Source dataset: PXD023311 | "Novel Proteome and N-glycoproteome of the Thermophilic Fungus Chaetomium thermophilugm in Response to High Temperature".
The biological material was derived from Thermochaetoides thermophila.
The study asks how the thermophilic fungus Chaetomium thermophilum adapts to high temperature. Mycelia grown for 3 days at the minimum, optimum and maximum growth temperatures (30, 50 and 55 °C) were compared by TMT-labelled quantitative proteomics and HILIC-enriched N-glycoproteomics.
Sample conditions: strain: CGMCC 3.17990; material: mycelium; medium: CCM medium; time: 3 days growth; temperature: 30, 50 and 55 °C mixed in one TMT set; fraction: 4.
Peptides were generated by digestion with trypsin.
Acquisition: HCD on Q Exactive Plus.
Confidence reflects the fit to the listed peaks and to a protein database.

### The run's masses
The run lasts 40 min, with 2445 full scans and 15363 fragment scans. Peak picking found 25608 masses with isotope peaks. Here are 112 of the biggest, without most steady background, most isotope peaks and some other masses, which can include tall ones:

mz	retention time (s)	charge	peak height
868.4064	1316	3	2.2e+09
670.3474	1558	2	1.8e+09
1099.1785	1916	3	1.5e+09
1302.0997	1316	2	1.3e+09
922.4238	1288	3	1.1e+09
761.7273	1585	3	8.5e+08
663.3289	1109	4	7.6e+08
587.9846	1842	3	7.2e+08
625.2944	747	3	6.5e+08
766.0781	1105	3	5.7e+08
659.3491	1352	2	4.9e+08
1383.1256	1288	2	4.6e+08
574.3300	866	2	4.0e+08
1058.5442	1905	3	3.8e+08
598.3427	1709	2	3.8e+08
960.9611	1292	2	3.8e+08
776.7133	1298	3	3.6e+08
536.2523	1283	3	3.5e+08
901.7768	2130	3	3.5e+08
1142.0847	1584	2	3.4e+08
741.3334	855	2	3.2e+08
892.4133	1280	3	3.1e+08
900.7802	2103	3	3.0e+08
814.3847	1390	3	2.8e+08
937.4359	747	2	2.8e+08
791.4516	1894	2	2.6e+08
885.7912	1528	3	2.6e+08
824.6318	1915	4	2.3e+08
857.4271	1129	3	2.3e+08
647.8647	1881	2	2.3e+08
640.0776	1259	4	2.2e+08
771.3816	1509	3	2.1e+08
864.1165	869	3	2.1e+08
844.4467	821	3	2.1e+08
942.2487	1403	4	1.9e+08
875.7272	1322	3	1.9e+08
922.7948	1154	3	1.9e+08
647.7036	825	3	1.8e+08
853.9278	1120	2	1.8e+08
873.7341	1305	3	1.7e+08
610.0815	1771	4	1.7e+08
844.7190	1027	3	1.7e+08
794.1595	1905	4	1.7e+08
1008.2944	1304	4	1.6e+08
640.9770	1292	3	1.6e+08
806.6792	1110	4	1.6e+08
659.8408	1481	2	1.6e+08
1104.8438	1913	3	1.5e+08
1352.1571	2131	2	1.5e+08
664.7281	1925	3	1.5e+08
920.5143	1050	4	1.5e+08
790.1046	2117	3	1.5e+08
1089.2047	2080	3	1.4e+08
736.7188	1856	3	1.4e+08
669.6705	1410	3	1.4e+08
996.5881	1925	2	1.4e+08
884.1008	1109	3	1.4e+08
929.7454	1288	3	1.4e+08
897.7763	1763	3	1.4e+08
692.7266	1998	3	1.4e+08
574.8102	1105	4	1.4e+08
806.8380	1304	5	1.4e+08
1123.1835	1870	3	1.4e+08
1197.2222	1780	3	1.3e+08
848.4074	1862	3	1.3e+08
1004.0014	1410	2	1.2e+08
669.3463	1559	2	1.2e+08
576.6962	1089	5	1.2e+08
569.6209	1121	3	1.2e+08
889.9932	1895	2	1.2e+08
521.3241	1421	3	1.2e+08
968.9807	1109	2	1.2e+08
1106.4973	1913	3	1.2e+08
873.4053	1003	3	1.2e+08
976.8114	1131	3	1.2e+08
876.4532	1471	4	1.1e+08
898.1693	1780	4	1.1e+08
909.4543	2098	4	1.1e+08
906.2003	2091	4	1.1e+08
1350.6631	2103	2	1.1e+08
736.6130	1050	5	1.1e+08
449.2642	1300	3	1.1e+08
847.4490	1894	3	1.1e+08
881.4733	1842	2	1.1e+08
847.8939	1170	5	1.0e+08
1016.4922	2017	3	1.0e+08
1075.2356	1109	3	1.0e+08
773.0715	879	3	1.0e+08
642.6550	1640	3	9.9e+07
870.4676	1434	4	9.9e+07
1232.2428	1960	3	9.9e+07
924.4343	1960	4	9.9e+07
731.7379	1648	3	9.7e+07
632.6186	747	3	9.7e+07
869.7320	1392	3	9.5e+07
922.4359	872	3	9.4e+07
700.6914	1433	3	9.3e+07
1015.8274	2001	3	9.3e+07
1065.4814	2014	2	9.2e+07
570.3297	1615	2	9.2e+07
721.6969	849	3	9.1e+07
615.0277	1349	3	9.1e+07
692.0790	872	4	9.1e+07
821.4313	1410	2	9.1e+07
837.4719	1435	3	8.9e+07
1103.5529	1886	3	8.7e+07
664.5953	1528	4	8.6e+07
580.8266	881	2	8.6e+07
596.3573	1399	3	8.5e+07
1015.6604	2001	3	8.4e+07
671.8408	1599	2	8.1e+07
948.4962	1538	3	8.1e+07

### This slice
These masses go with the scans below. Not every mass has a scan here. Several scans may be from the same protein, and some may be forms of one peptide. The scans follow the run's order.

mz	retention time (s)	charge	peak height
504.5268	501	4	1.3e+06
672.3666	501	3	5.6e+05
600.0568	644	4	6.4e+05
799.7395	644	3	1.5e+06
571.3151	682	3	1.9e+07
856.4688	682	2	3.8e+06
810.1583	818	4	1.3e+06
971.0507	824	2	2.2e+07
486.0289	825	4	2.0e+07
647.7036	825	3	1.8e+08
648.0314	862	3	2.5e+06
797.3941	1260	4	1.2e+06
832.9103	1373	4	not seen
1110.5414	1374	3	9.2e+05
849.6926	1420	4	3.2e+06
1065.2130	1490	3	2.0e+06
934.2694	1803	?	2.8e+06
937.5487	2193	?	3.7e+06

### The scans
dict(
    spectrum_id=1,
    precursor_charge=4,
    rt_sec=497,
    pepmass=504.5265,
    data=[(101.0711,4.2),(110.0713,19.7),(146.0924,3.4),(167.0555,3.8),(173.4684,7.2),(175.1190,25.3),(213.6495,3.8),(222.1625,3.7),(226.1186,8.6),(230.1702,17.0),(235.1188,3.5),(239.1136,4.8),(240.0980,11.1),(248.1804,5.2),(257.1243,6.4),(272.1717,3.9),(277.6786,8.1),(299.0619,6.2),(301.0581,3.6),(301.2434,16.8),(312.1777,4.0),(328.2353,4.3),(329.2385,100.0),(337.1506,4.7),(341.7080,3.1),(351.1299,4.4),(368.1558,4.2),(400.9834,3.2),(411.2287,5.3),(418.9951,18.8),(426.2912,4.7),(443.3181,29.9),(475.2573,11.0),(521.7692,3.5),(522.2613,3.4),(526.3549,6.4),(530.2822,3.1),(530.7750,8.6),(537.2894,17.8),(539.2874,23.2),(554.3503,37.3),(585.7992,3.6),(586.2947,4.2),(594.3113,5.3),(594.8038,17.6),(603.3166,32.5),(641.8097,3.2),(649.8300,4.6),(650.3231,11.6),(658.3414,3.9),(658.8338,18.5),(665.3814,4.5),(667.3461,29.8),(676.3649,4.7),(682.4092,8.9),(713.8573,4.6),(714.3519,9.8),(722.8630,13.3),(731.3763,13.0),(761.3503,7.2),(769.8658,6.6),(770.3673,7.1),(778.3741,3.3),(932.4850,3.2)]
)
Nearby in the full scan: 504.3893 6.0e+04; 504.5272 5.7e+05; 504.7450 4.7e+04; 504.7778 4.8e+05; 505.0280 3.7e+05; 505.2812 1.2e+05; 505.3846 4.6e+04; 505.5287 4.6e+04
Interpreted peaks: y1 +R = 175.1190, y2 +H = 312.1777, y4 +PQ = 537.2894, y6++ +QR = 411.2287, y7++ +Q = 475.2573, y8++ +Q = 539.2874, y9++ +Q = 603.3166, y10++ +Q = 667.3461, y11++ +Q = 731.3763, b1 +(tmt)-V = 329.2385, b2 +P = 426.2912, b3 +Q = 554.3503, b4 +Q = 682.4092, y5-NH3 = 676.3649, y7-NH3 = 932.4850, y8-NH3++ = 530.7750, y9-NH3++ = 594.8038, y10-NH3++ = 658.8338, y11-NH3++ = 722.8630, b4-NH3 = 665.3814, a1 = 301.2434, a3 = 526.3549, internal PQ = 226.1186, internal QQ = 257.1243, Imm-Q = 101.0711, Imm-H = 110.0713, tag ion = 230.1702
Interpretation: (tmt)-VPQQQQQQQRPQHR
Match probability: 99%

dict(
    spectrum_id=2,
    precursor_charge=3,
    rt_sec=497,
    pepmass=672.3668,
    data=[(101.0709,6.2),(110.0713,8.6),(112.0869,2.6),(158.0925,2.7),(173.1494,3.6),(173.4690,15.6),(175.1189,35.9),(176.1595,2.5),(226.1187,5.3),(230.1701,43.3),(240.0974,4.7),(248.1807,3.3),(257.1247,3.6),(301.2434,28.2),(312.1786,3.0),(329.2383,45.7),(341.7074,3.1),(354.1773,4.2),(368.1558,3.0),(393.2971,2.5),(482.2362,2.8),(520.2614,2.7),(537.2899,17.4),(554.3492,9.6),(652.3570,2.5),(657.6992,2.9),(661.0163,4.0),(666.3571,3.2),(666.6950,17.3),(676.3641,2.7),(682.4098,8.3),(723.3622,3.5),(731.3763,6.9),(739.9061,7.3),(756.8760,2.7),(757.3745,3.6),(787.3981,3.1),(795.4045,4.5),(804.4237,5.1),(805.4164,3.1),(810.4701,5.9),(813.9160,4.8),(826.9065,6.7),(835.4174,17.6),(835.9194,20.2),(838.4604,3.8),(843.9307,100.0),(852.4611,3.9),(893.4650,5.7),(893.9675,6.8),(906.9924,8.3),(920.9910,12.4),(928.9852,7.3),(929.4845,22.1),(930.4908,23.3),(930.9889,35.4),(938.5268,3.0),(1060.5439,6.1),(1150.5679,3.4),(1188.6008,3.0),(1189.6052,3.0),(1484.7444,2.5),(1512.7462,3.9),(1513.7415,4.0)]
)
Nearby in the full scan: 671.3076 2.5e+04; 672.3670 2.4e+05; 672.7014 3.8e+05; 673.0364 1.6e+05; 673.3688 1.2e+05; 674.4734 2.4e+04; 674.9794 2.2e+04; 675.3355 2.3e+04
The same neutral mass as scan 1, at another charge and at about the same time. The peaks in common include that scan's b1, b3, b4, y1, y2, y4 and y11++.
Interpreted peaks: y1 +R = 175.1189, y2 +H = 312.1786, y4 +PQ = 537.2899, y11++ = 731.3763, y12++ +Q = 795.4045, y13++ +P = 843.9307, b1 +(tmt)-V = 329.2383, b3 +PQ = 554.3492, b4 +Q = 682.4098, b5 +Q = 810.4701, b6 +Q = 938.5268, b10++ = 739.9061, b12++ +PQ = 852.4611, b13++ +H = 920.9910, y1-NH3 = 158.0925, y4-NH3 = 520.2614, y5-NH3 = 676.3641, y6-NH3 = 804.4237, y8-NH3 = 1060.5439, y9-NH3 = 1188.6008, y13-NH3++ = 835.4174, a1 = 301.2434, parent-H2O+++ = 666.3571, parent-NH3+++ = 666.6950, internal PQ = 226.1187, internal QQ = 257.1247, internal PQQ = 354.1773, internal PQQQ = 482.2362, Imm-Q = 101.0709, Imm-H = 110.0713, Imm-R-NH3 = 112.0869, tag ion = 230.1701, y13-NH3++ isotope = 835.9194, y9-NH3 isotope = 1189.6052
Interpretation: (tmt)-VPQQQQQQQRPQHR
Match probability: 99%

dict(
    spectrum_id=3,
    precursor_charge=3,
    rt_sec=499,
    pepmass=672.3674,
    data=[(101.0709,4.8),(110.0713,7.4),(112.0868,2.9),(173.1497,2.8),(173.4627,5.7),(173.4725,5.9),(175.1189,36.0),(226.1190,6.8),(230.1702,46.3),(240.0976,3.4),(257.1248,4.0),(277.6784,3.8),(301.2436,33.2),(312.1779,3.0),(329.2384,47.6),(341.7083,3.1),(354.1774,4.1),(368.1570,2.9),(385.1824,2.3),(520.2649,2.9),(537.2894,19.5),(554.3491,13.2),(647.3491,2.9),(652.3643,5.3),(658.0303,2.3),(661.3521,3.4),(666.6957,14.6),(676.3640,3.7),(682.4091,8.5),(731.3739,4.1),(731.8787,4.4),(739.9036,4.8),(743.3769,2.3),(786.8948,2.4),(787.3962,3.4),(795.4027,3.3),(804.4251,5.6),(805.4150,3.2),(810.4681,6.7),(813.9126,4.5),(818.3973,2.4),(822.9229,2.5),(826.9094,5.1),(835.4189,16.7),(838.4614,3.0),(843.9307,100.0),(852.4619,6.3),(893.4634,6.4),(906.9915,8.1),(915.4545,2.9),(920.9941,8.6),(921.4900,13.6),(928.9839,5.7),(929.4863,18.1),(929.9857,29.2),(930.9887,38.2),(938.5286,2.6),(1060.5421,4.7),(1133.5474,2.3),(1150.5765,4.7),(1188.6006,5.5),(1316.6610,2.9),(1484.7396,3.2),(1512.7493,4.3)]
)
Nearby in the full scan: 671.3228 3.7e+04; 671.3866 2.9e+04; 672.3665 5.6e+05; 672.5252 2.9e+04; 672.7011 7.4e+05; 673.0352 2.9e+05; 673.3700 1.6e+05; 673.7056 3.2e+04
The same precursor as scan 2 and at about the same time. The peaks in common include scan 2's b12++, b13++, y1, y2, y4, y11++, y12++ and y13++.
Interpreted peaks: y1 +R = 175.1189, y2 +H = 312.1779, y4 +PQ = 537.2894, y11++ = 731.3739, y12++ +Q = 795.4027, y13++ +P = 843.9307, b1 +(tmt)-V = 329.2384, b3 +PQ = 554.3491, b4 +Q = 682.4091, b5 +Q = 810.4681, b6 +Q = 938.5286, b10++ = 739.9036, b12++ +PQ = 852.4619, b13++ +H = 920.9941, y4-NH3 = 520.2649, y5-NH3 = 676.3640, y6-NH3 = 804.4251, y8-NH3 = 1060.5421, y9-NH3 = 1188.6006, y10-NH3 = 1316.6610, y12-NH3++ = 786.8948, y13-NH3++ = 835.4189, a1 = 301.2436, parent-NH3+++ = 666.6957, internal PQ = 226.1190, internal QQ = 257.1248, internal PQQ = 354.1774, internal QQQ = 385.1824, Imm-Q = 101.0709, Imm-H = 110.0713, Imm-R-NH3 = 112.0868, tag ion = 230.1702, y11++ isotope = 731.8787, y12-NH3++ isotope = 787.3962, b13++ isotope = 921.4900
Interpretation: (tmt)-VPQQQQQQQRPQHR
Match probability: 99%

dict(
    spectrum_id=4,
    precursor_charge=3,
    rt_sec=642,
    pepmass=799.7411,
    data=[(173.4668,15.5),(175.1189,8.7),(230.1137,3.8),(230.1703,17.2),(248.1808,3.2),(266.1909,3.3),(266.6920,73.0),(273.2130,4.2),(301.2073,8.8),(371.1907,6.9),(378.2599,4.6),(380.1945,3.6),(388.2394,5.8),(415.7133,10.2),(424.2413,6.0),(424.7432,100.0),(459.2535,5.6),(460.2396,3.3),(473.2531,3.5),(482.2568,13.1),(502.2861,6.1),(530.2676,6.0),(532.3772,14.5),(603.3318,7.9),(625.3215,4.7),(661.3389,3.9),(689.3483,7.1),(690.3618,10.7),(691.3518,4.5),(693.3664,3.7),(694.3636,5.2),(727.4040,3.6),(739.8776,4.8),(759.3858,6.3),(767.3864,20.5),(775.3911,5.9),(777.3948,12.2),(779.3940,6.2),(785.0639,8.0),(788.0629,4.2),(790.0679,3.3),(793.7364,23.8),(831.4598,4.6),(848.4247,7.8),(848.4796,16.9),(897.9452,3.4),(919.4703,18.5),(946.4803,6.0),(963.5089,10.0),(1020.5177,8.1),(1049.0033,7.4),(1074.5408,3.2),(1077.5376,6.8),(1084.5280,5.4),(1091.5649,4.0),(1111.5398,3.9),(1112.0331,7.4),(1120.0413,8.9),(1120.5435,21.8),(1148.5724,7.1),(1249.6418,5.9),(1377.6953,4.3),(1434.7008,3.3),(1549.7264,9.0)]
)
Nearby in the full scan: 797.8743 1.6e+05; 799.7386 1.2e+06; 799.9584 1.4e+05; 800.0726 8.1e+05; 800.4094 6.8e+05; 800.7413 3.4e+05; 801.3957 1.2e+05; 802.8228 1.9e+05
Interpreted peaks: y1 +R = 175.1189, y2 +K(tmt) = 532.3772, y2++ = 266.6920, y6 = 848.4796, y6++ = 424.7432, y7 +N(deam) = 963.5089, y7++ = 482.2568, y8 +Q = 1091.5649, y10 +GT = 1249.6418, y10++ = 625.3215, y12 +GA = 1377.6953, y12++ = 689.3483, y13++ +T = 739.8776, y14++ +A = 775.3911, y17++ +SSA = 897.9452, y20++ +SNT = 1049.0033, b1 +(tmt)-A = 301.2073, b2 +S = 388.2394, b3 +N = 502.2861, b4 +T = 603.3318, b5 +S = 690.3618, b6 +S = 777.3948, b7 +A = 848.4247, b8 +A = 919.4703, b9 +T = 1020.5177, b10 +G = 1077.5376, b11 +A = 1148.5724, b14 +GTQ = 1434.7008, b15 +N(deam) = 1549.7264, y6-NH3 = 831.4598, y7-NH3 = 946.4803, y7-H2O++ = 473.2531, y8-NH3 = 1074.5408, b6-H2O = 759.3858, a1 = 273.2130, parent-H2O+++ = 793.7364, internal TQ = 230.1137, tag ion = 230.1703
Interpretation: (tmt)-ASNTSSAATGAGTQN(deam)GGSDK(tmt)R
Match probability: 99%

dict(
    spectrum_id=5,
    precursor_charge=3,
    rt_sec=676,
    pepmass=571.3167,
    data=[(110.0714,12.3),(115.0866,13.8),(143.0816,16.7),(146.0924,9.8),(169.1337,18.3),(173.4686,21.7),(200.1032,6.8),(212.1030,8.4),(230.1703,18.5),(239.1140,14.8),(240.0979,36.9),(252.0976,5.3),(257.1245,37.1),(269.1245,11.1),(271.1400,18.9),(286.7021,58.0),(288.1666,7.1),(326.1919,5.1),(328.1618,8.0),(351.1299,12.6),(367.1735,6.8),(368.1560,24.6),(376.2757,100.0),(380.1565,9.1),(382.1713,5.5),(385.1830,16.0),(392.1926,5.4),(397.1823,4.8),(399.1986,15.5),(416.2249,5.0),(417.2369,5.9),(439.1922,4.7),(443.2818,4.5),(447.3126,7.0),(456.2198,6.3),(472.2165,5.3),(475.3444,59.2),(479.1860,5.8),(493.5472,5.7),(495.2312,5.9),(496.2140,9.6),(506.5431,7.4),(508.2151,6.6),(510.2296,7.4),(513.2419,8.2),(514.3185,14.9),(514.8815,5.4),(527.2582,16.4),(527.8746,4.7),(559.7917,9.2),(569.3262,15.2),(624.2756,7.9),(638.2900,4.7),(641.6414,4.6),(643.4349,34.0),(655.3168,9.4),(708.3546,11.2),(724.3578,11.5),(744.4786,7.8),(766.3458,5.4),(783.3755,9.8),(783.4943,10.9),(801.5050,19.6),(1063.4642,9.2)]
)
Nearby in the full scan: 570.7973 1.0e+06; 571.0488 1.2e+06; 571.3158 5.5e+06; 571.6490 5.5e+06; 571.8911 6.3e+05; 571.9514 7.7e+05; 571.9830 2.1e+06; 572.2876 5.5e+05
Interpreted peaks: y1 +K(tmt) = 376.2757, y2 +V = 475.3444, y3++ +P = 286.7021, y4 +A = 643.4349, y5 +T = 744.4786, y6 +G = 801.5050, b2 +AA = 143.0816, b3 +Q = 271.1400, b4 +Q = 399.1986, b5 +Q = 527.2582, b6 +Q = 655.3168, b7 +Q = 783.3755, y6-H2O = 783.4943, b4-NH3 = 382.1713, b5-NH3 = 510.2296, b6-NH3 = 638.2900, b7-NH3 = 766.3458, a2 = 115.0866, internal AQ = 200.1032, internal QQ = 257.1245, internal AQQ = 328.1618, internal QQQ = 385.1830, internal AQQQ = 456.2198, internal QQQQ = 513.2419, tag ion = 230.1703
Interpretation: AAQQQQQQGTAPVK(tmt)
Match probability: 99%

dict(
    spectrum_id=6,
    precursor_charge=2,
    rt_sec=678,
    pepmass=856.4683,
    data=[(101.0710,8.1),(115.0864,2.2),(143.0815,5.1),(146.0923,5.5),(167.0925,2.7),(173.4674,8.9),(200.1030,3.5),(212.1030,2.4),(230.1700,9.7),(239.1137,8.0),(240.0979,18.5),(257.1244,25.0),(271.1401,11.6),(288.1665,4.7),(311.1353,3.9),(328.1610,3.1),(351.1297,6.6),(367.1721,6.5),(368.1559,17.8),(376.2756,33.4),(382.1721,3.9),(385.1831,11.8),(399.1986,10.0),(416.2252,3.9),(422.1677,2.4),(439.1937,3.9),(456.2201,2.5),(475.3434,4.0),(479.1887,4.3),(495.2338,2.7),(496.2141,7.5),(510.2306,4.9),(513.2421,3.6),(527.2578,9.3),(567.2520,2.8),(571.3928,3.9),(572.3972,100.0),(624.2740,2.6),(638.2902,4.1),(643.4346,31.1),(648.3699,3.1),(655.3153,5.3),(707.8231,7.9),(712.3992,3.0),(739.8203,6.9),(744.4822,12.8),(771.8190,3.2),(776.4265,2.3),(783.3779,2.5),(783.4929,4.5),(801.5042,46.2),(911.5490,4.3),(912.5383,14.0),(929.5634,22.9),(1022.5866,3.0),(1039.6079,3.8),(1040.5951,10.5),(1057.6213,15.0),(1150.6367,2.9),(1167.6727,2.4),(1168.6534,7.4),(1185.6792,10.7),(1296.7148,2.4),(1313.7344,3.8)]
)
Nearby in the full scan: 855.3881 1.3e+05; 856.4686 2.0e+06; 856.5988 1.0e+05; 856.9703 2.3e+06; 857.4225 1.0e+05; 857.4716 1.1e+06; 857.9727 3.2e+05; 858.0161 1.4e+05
Same neutral mass as scan 5, at another charge and at about the same time. Recurring here: scan 5's b5, b6, b7, y1, y2, y4, y5 and y6.
Interpreted peaks: y1 +K(tmt) = 376.2756, y2 +V = 475.3434, y3 +P = 572.3972, y4 +A = 643.4346, y5 +T = 744.4822, y6 +G = 801.5042, y7 +Q = 929.5634, y8 +Q = 1057.6213, y9 +Q = 1185.6792, y10 +Q = 1313.7344, b2 +AA = 143.0815, b3 +Q = 271.1401, b4 +Q = 399.1986, b5 +Q = 527.2578, b6 +Q = 655.3153, b7 +Q = 783.3779, y6-H2O = 783.4929, y7-H2O = 911.5490, y7-NH3 = 912.5383, y8-H2O = 1039.6079, y8-NH3 = 1040.5951, y9-H2O = 1167.6727, y9-NH3 = 1168.6534, y10-NH3 = 1296.7148, y10-H2O++ = 648.3699, y11-H2O++ = 712.3992, y12-H2O++ = 776.4265, b4-NH3 = 382.1721, b5-NH3 = 510.2306, b6-NH3 = 638.2902, a2 = 115.0864, internal AQ = 200.1030, internal QQ = 257.1244, internal AQQ = 328.1610, internal QQQ = 385.1831, internal AQQQ = 456.2201, internal QQQQ = 513.2421, Imm-Q = 101.0710, tag ion = 230.1700
Interpretation: AAQQQQQQGTAPVK(tmt)
Match probability: 99%

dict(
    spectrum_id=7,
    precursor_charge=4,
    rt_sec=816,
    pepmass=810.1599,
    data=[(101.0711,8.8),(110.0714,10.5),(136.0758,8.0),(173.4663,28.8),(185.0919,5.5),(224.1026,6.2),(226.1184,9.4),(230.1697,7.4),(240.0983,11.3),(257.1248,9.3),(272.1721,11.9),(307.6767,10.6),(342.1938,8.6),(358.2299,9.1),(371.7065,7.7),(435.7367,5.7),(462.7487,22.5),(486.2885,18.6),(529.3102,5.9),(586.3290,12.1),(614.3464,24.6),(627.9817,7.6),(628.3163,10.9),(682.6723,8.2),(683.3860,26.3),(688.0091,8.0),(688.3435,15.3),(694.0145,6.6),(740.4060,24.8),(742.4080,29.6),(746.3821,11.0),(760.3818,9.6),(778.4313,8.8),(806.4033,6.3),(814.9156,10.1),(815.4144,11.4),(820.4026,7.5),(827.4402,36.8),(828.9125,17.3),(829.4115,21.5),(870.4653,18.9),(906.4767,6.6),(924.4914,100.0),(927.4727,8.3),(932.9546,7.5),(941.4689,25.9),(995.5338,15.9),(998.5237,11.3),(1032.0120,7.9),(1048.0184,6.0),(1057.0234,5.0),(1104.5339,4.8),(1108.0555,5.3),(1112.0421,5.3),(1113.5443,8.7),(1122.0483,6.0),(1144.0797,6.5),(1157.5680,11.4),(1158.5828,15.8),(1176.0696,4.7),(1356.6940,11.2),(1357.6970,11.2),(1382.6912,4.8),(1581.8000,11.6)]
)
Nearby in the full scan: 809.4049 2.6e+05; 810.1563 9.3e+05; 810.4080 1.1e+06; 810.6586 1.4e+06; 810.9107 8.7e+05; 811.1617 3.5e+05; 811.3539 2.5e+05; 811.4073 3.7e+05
Interpreted peaks: y2 +PR = 272.1721, y5 +SAV = 529.3102, y6 +G = 586.3290, y7 +P = 683.3860, y7++ = 342.1938, y8 +G = 740.4060, y9 +S = 827.4402, y10 +P = 924.4914, y10++ = 462.7487, y11 +A = 995.5338, y12 +Y = 1158.5828, y14 +PT = 1356.6940, y16 +PQ = 1581.8000, b1 +(tmt)-Q = 358.2299, b2 +Q = 486.2885, b3 +Q = 614.3464, b4 +Q = 742.4080, b5 +Q = 870.4653, b6 +Q = 998.5237, b10 = 1382.6912, b11++ +H = 760.3818, b12++ +H = 828.9125, b14++ +PQ = 941.4689, b14+++ = 627.9817, b16+++ +PT = 694.0145, b17++ +Y = 1122.0483, b18++ +A = 1157.5680, y10-H2O = 906.4767, y21-NH3++ = 1048.0184, y22-NH3++ = 1112.0421, y23-NH3++ = 1176.0696, b12-NH3++ = 820.4026, b14-NH3++ = 932.9546, b16-NH3++ = 1032.0120, b17-NH3++ = 1113.5443, internal PS = 185.0919, internal PQ = 226.1184, internal QQ = 257.1248, Imm-Q = 101.0711, Imm-H = 110.0714, Imm-Y = 136.0758, tag ion = 230.1697, b14+++ isotope = 628.3163, b12++ isotope = 829.4115, y14 isotope = 1357.6970
Interpretation: (tmt)-QQQQQQQQAGHHPQPTYAPSGPGSAVPR
Match probability: 99%

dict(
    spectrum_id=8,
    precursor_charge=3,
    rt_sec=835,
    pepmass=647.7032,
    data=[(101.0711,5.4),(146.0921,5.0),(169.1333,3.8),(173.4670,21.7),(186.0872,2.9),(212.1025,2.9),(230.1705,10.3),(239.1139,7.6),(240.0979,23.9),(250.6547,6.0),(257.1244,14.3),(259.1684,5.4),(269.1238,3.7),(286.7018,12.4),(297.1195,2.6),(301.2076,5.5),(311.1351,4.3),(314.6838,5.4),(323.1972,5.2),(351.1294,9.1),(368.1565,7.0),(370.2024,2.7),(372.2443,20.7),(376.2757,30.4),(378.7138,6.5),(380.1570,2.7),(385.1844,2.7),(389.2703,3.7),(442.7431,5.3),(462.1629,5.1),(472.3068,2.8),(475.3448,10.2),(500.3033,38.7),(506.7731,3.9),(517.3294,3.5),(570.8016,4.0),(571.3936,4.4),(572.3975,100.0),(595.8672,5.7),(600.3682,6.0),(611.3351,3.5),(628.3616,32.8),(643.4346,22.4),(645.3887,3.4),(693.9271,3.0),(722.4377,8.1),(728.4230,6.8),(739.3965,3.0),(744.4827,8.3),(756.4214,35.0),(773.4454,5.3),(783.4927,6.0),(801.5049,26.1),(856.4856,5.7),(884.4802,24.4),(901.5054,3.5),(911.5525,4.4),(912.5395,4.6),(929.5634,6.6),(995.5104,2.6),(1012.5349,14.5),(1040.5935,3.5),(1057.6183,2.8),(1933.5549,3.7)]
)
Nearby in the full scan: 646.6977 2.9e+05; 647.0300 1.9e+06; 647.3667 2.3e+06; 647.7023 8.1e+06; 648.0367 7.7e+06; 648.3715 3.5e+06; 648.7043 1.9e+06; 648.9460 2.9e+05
Against scan 5, the neutral mass is about 229.16 Da heavier. The peaks in common include that scan's y1, y2, y3++, y4, y5 and y6. Moved by the same mass: that scan's b2 to 372.2443, b3 to 500.3033, b4 to 628.3616, b5 to 756.4214, b6 to 884.4802.
Interpreted peaks: y1 +K(tmt) = 376.2757, y2 +V = 475.3448, y3 +P = 572.3975, y3++ = 286.7018, y4 +A = 643.4346, y5 +T = 744.4827, y6 +G = 801.5049, y7 +Q = 929.5634, y8 +Q = 1057.6183, b1 +(tmt)-A = 301.2076, b2 +A = 372.2443, b3 +Q = 500.3033, b4 +Q = 628.3616, b5 +Q = 756.4214, b6 +Q = 884.4802, b7 +Q = 1012.5349, y6-H2O = 783.4927, y7-H2O = 911.5525, y7-NH3 = 912.5395, y8-NH3 = 1040.5935, b4-NH3 = 611.3351, b5-NH3 = 739.3965, b7-NH3 = 995.5104, a3 = 472.3068, a4 = 600.3682, a5 = 728.4230, a6 = 856.4856, internal QG = 186.0872, internal QQ = 257.1244, internal QQQ = 385.1844, Imm-Q = 101.0711, tag ion = 230.1705
Interpretation: (tmt)-AAQQQQQQGTAPVK(tmt)
Match probability: 99%

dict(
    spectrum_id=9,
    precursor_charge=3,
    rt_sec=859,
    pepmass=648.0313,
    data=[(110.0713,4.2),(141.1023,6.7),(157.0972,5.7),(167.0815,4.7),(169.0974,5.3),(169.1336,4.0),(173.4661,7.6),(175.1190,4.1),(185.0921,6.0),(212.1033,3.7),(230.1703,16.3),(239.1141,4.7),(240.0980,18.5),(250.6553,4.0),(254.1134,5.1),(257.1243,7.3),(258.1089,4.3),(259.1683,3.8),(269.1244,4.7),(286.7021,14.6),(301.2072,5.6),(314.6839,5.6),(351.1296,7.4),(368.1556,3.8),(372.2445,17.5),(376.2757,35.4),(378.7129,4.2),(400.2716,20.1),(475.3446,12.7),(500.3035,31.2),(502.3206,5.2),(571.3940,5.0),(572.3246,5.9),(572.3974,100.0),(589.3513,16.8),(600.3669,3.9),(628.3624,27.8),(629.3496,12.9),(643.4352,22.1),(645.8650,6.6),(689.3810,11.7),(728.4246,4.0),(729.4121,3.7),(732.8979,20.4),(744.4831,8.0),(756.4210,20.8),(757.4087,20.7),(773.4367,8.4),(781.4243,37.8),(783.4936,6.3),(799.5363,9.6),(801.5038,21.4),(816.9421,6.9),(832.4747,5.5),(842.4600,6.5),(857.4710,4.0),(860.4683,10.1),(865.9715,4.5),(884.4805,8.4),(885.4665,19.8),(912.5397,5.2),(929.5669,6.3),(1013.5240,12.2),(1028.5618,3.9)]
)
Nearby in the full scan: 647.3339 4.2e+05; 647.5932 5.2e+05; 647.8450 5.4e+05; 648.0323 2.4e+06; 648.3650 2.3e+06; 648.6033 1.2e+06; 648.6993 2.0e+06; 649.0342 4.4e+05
Relative to scan 8, this peptide measures about 0.98 Da heavier. Shared peaks include scan 8's y1, y2, y3, y3++, y4, y5, y6 and y7. Shifted by that mass: scan 8's b6 to 885.4665, b7 to 1013.5240.
Interpreted peaks: y1 +K(tmt) = 376.2757, y2 +V = 475.3446, y3 +P = 572.3974, y3++ = 286.7021, y4 +A = 643.4352, y5 +T = 744.4831, y6 +G = 801.5038, y7 +Q = 929.5669, b1 +(tmt)-A = 301.2072, b2 +A = 372.2445, b3 +Q = 500.3035, b4 +Q = 628.3624, b5 +Q = 756.4210, b6 +Q(deam) = 885.4665, b7 +Q = 1013.5240, y6-H2O = 783.4936, y7-NH3 = 912.5397, a4 = 600.3669, a5 = 728.4246, a6 = 857.4710, internal AP-CO = 141.1023, internal AP = 169.0974, internal QQ = 257.1243, internal QQ(deam) = 258.1089, tag ion = 230.1703
Interpretation: (tmt)-AAQQQQ(deam)QQGTAPVK(tmt)
Match probability: 55%
Next best: (tmt)-AAQQQQQ(deam)QGTAPVK(tmt) (35%)

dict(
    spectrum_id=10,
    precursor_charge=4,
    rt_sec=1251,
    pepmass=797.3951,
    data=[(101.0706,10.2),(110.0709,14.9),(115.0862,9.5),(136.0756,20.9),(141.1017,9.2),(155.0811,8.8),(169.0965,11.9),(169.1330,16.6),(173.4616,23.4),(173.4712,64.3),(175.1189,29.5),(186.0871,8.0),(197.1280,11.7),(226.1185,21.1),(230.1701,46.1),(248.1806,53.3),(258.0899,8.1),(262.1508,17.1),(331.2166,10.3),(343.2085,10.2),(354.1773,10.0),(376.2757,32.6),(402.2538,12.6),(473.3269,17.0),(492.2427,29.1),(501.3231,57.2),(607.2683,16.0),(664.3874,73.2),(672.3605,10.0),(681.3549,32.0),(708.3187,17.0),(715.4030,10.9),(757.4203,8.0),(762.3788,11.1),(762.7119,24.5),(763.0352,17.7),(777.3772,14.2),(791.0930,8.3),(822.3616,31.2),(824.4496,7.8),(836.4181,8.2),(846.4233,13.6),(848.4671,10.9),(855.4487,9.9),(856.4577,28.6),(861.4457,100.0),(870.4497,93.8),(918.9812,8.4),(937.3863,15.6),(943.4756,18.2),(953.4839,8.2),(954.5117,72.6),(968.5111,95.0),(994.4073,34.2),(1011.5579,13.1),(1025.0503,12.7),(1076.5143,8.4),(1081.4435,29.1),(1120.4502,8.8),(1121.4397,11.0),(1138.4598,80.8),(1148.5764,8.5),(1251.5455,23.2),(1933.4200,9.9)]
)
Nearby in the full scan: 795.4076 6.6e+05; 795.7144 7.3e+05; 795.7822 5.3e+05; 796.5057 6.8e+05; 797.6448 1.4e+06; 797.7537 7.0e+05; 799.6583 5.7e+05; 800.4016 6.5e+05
Interpreted peaks: y1 +R = 175.1189, y2 +S = 262.1508, y4 +TE = 492.2427, y5 +D = 607.2683, y6 +T = 708.3187, y7 +N = 822.3616, y8 +D = 937.3863, y9 +G = 994.4073, y10 +S = 1081.4435, y11 +G = 1138.4598, y12 +L = 1251.5455, b1 +(tmt)-T = 331.2166, b2 +A = 402.2538, b3 +V = 501.3231, b4 +Y = 664.3874, b6 +PS = 848.4671, b9 +GQN(deam) = 1148.5764, b11++ +GR = 681.3549, b15++ = 870.4497, b16++ +P = 918.9812, b17++ +V = 968.5111, b18++ +L = 1025.0503, y11-H2O = 1120.4502, y11-NH3 = 1121.4397, b15-H2O++ = 861.4457, a3 = 473.3269, internal PV-CO = 169.1330, internal GQ = 186.0871, internal PV = 197.1280, Imm-Q = 101.0706, Imm-Y = 136.0756, tag ion = 230.1701
Interpretation: (tmt)-TAVYPSGQN(deam)GRPPPSPVLGSGDNTDTESR
Match probability: 95%

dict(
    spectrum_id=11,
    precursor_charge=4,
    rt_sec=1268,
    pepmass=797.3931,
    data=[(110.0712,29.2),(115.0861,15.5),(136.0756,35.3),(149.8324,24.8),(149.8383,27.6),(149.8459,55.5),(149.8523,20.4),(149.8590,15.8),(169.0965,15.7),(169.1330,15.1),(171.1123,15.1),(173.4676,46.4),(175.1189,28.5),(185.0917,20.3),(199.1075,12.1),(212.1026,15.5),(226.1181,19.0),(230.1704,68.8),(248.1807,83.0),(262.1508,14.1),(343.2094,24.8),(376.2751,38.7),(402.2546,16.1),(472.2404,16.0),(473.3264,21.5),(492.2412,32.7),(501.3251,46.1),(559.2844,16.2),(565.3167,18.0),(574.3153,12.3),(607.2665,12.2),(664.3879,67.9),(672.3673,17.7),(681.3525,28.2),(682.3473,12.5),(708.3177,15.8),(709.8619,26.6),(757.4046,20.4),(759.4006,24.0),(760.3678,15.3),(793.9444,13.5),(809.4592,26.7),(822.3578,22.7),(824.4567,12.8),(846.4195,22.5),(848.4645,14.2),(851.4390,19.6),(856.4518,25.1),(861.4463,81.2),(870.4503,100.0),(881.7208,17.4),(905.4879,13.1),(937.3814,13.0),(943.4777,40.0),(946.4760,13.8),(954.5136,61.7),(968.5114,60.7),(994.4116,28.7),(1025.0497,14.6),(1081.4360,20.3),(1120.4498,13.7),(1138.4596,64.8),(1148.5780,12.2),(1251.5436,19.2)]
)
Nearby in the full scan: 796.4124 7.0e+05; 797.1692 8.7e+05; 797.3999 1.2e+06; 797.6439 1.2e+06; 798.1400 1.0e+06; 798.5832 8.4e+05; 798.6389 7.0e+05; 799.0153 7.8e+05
The same precursor as scan 10 and at about the same time. The peaks in common include that scan's y5, y6, y7, y8, y9, y10, y11 and y12.
Interpreted peaks: y1 +R = 175.1189, y2 +S = 262.1508, y4 +TE = 492.2412, y5 +D = 607.2665, y6 +T = 708.3177, y7 +N = 822.3578, y8 +D = 937.3814, y9 +G = 994.4116, y10 +S = 1081.4360, y11 +G = 1138.4596, y12 +L = 1251.5436, b2 +(tmt)-TA = 402.2546, b3 +V = 501.3251, b4 +Y = 664.3879, b6 +PS = 848.4645, b7 +G = 905.4879, b9 +QN(deam) = 1148.5780, b11++ +GR = 681.3525, b15++ = 870.4503, b17++ +PV = 968.5114, b18++ +L = 1025.0497, y11-H2O = 1120.4498, b15-H2O++ = 861.4463, a3 = 473.3264, internal AV = 171.1123, internal PS = 185.0917, Imm-Y = 136.0756, tag ion = 230.1704
Interpretation: (tmt)-TAVYPSGQN(deam)GRPPPSPVLGSGDNTDTESR
Match probability: 95%

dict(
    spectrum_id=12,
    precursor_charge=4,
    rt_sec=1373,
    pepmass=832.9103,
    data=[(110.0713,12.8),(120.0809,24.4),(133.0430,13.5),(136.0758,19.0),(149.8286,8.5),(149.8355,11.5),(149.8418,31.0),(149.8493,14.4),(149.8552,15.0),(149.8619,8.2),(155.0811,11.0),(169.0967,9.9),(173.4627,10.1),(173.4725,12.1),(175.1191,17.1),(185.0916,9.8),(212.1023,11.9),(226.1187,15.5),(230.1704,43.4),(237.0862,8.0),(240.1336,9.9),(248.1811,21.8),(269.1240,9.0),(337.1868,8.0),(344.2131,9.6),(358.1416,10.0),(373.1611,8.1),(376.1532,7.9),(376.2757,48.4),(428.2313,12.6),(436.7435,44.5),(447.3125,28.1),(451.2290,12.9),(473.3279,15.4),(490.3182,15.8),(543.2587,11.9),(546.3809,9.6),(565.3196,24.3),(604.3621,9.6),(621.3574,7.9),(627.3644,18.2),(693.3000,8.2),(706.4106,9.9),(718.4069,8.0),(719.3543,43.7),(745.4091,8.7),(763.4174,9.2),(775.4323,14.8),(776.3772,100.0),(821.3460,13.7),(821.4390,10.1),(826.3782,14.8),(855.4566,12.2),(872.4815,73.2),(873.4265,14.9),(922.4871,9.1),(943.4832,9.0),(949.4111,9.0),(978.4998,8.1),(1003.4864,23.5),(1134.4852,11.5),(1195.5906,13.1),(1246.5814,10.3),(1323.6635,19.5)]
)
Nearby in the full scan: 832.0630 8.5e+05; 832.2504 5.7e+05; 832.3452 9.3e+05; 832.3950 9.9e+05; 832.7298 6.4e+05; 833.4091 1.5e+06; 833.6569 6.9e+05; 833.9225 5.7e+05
Interpreted peaks: y1 +K(tmt) = 376.2757, y2 +N = 490.3182, y3 +N = 604.3621, y4 +N = 718.4069, y5 +G = 775.4323, y6 +P = 872.4815, y6++ = 436.7435, y17++ = 1003.4864, b2 +(tmt)-GG = 344.2131, b5 +PYD = 719.3543, b6 +G = 776.3772, b7 +P = 873.4265, b10 +PPQ = 1195.5906, b11 +Q = 1323.6635, y6-NH3 = 855.4566, y6-NH3++ = 428.2313, internal GP = 155.0811, internal AP = 169.0967, internal PQ = 226.1187, internal PGN = 269.1240, internal PYD = 376.1532, internal PPQQ = 451.2290, internal PPYGQ = 543.2587, Imm-Y = 136.0758, tag ion = 230.1704
Interpretation: (tmt)-GGPYDGPPPQQPPYGQYDQGGAPGNNNK(tmt)
Match probability: 90%

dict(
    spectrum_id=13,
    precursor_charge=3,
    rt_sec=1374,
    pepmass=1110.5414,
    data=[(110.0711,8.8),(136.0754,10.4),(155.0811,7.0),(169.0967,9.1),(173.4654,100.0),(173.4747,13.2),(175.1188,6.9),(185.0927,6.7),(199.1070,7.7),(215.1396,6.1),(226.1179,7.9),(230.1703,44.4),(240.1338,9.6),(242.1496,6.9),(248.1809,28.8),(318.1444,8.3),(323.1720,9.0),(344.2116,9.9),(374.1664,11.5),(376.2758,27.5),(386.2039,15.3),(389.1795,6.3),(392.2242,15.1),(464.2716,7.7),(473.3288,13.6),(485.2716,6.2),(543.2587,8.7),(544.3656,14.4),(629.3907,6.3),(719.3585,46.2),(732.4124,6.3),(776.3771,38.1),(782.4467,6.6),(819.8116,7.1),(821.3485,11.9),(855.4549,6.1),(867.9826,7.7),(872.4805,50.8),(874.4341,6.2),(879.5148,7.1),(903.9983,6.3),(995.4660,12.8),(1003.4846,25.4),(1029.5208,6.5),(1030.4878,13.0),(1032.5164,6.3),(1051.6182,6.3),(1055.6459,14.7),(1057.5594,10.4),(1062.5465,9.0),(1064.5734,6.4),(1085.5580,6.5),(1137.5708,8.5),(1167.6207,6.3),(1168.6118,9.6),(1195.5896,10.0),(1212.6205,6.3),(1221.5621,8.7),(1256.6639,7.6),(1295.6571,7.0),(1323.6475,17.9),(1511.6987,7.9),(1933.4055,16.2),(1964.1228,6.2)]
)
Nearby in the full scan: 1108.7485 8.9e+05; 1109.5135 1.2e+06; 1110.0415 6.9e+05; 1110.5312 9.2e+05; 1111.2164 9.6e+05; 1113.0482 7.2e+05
Interpreted peaks: y1 +K(tmt) = 376.2758, y6 = 872.4805, y9 +GGA = 1057.5594, y17++ = 1003.4846, b2 +(tmt)-GG = 344.2116, b5 +PYD = 719.3585, b6 +G = 776.3771, b10 = 1195.5896, b11 +Q = 1323.6475, y6-NH3 = 855.4549, a11 = 1295.6571, internal GAP = 226.1179, internal GPY = 318.1444, internal PPQ = 323.1720, internal PPYGQ = 543.2587, Imm-Y = 136.0754, tag ion = 230.1703
Interpretation: (tmt)-GGPYDGPPPQQPPYGQYDQGGAPGNNNK(tmt) selected as M+1
Match probability: 90%

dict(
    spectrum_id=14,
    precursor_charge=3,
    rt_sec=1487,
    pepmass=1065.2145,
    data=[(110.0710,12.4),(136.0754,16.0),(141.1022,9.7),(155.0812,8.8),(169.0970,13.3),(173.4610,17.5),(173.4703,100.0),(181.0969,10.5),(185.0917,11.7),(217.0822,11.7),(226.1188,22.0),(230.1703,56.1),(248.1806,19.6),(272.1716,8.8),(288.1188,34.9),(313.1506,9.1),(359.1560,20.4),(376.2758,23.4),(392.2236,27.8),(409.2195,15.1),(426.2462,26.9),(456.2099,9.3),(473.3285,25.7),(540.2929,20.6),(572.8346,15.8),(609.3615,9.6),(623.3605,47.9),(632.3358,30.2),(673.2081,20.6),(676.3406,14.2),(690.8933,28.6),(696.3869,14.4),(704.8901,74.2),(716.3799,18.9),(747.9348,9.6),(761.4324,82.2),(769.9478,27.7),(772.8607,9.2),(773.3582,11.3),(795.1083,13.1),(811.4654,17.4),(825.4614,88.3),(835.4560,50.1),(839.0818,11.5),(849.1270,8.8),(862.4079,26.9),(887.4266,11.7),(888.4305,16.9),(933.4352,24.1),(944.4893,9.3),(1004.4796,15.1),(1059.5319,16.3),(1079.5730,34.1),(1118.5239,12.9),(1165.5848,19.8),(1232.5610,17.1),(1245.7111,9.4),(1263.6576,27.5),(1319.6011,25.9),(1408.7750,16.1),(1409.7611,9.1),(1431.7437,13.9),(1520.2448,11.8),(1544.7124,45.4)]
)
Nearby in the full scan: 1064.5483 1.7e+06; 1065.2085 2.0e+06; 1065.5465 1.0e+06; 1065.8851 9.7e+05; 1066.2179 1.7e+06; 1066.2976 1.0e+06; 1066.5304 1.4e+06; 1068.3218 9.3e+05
Interpreted peaks: y2 +PR = 272.1716, y4 +PG = 426.2462, y6 +SY = 676.3406, y8 +GE = 862.4079, y9 +A = 933.4352, y10 +A = 1004.4796, y11 +N = 1118.5239, y12 +N = 1232.5610, y13 +S = 1319.6011, y15 +PQ = 1544.7124, y15++ = 772.8607, b6++ = 572.8346, b7 +T = 1245.7111, b7++ = 623.3605, b8 +Y = 1408.7750, b8++ = 704.8901, b9++ +L = 761.4324, b10++ +Q = 825.4614, y4-NH3 = 409.2195, parent-NH3+++ = 1059.5319, internal PG = 155.0812, internal ES = 217.0822, internal QP = 226.1188, internal PQS = 313.1506, Imm-Y = 136.0754, tag ion = 230.1703, y15++ isotope = 773.3582
Interpretation: (tmt)-LGK(tmt)EEETYLQPQSNNAAGESYPGPR
Match probability: 99%

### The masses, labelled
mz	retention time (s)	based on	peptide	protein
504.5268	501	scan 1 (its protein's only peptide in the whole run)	(tmt)-VPQQQQQQQRPQHR	Uncharacterized protein (G0S1E9) (rests on one peptide)
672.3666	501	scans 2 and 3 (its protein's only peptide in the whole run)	(tmt)-VPQQQQQQQRPQHR	Uncharacterized protein (G0S1E9) (rests on one peptide)
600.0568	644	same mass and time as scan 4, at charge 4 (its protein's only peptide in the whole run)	(tmt)-ASNTSSAATGAGTQN(deam)GGSDK(tmt)R	Fibronectin type 3 domain-containing protein (G0SF42) (rests on one peptide)
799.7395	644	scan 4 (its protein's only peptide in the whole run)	(tmt)-ASNTSSAATGAGTQN(deam)GGSDK(tmt)R	Fibronectin type 3 domain-containing protein (G0SF42) (rests on one peptide)
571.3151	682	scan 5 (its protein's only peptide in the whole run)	AAQQQQQQGTAPVK(tmt)	ATP synthase F(0) complex subunit e, mitochondrial (G0SCF0) (rests on one peptide)
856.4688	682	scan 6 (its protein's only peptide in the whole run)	AAQQQQQQGTAPVK(tmt)	ATP synthase F(0) complex subunit e, mitochondrial (G0SCF0) (rests on one peptide)
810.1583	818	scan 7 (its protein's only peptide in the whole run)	(tmt)-QQQQQQQQAGHHPQPTYAPSGPGSAVPR	Transcriptional regulatory protein DEP1 (G0SHT2) (rests on one peptide)
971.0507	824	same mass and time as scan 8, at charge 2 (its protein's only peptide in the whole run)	(tmt)-AAQQQQQQGTAPVK(tmt)	ATP synthase F(0) complex subunit e, mitochondrial (G0SCF0) (rests on one peptide)
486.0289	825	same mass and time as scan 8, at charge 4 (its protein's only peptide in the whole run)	(tmt)-AAQQQQQQGTAPVK(tmt)	ATP synthase F(0) complex subunit e, mitochondrial (G0SCF0) (rests on one peptide)
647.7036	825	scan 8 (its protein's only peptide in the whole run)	(tmt)-AAQQQQQQGTAPVK(tmt)	ATP synthase F(0) complex subunit e, mitochondrial (G0SCF0) (rests on one peptide)
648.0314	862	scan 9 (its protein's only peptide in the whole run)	(tmt)-AAQQQQ(deam)QQGTAPVK(tmt) (site uncertain)	ATP synthase F(0) complex subunit e, mitochondrial (G0SCF0) (rests on one peptide)
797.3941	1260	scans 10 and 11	(tmt)-TAVYPSGQN(deam)GRPPPSPVLGSGDNTDTESR	Putative GTPase-activating protein (G0S0C4)
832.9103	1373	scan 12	(tmt)-GGPYDGPPPQQPPYGQYDQGGAPGNNNK(tmt)	Putative GTPase-activating protein (G0S0C4)
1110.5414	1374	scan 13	(tmt)-GGPYDGPPPQQPPYGQYDQGGAPGNNNK(tmt) selected as M+1	Putative GTPase-activating protein (G0S0C4)
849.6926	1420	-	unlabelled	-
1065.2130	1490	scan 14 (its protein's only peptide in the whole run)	(tmt)-LGK(tmt)EEETYLQPQSNNAAGESYPGPR	Phosphatase 2C-like protein (G0S6L3) (rests on one peptide)
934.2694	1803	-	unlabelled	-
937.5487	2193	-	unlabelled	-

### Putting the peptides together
- Scans 10, 11, 12 and 13: 2 peptides of Putative GTPase-activating protein (CTHT_0009520, G0S0C4, Chaetomium thermophilum). These scans cover residues 42-70 and 1105-1132 of its 1157 residues.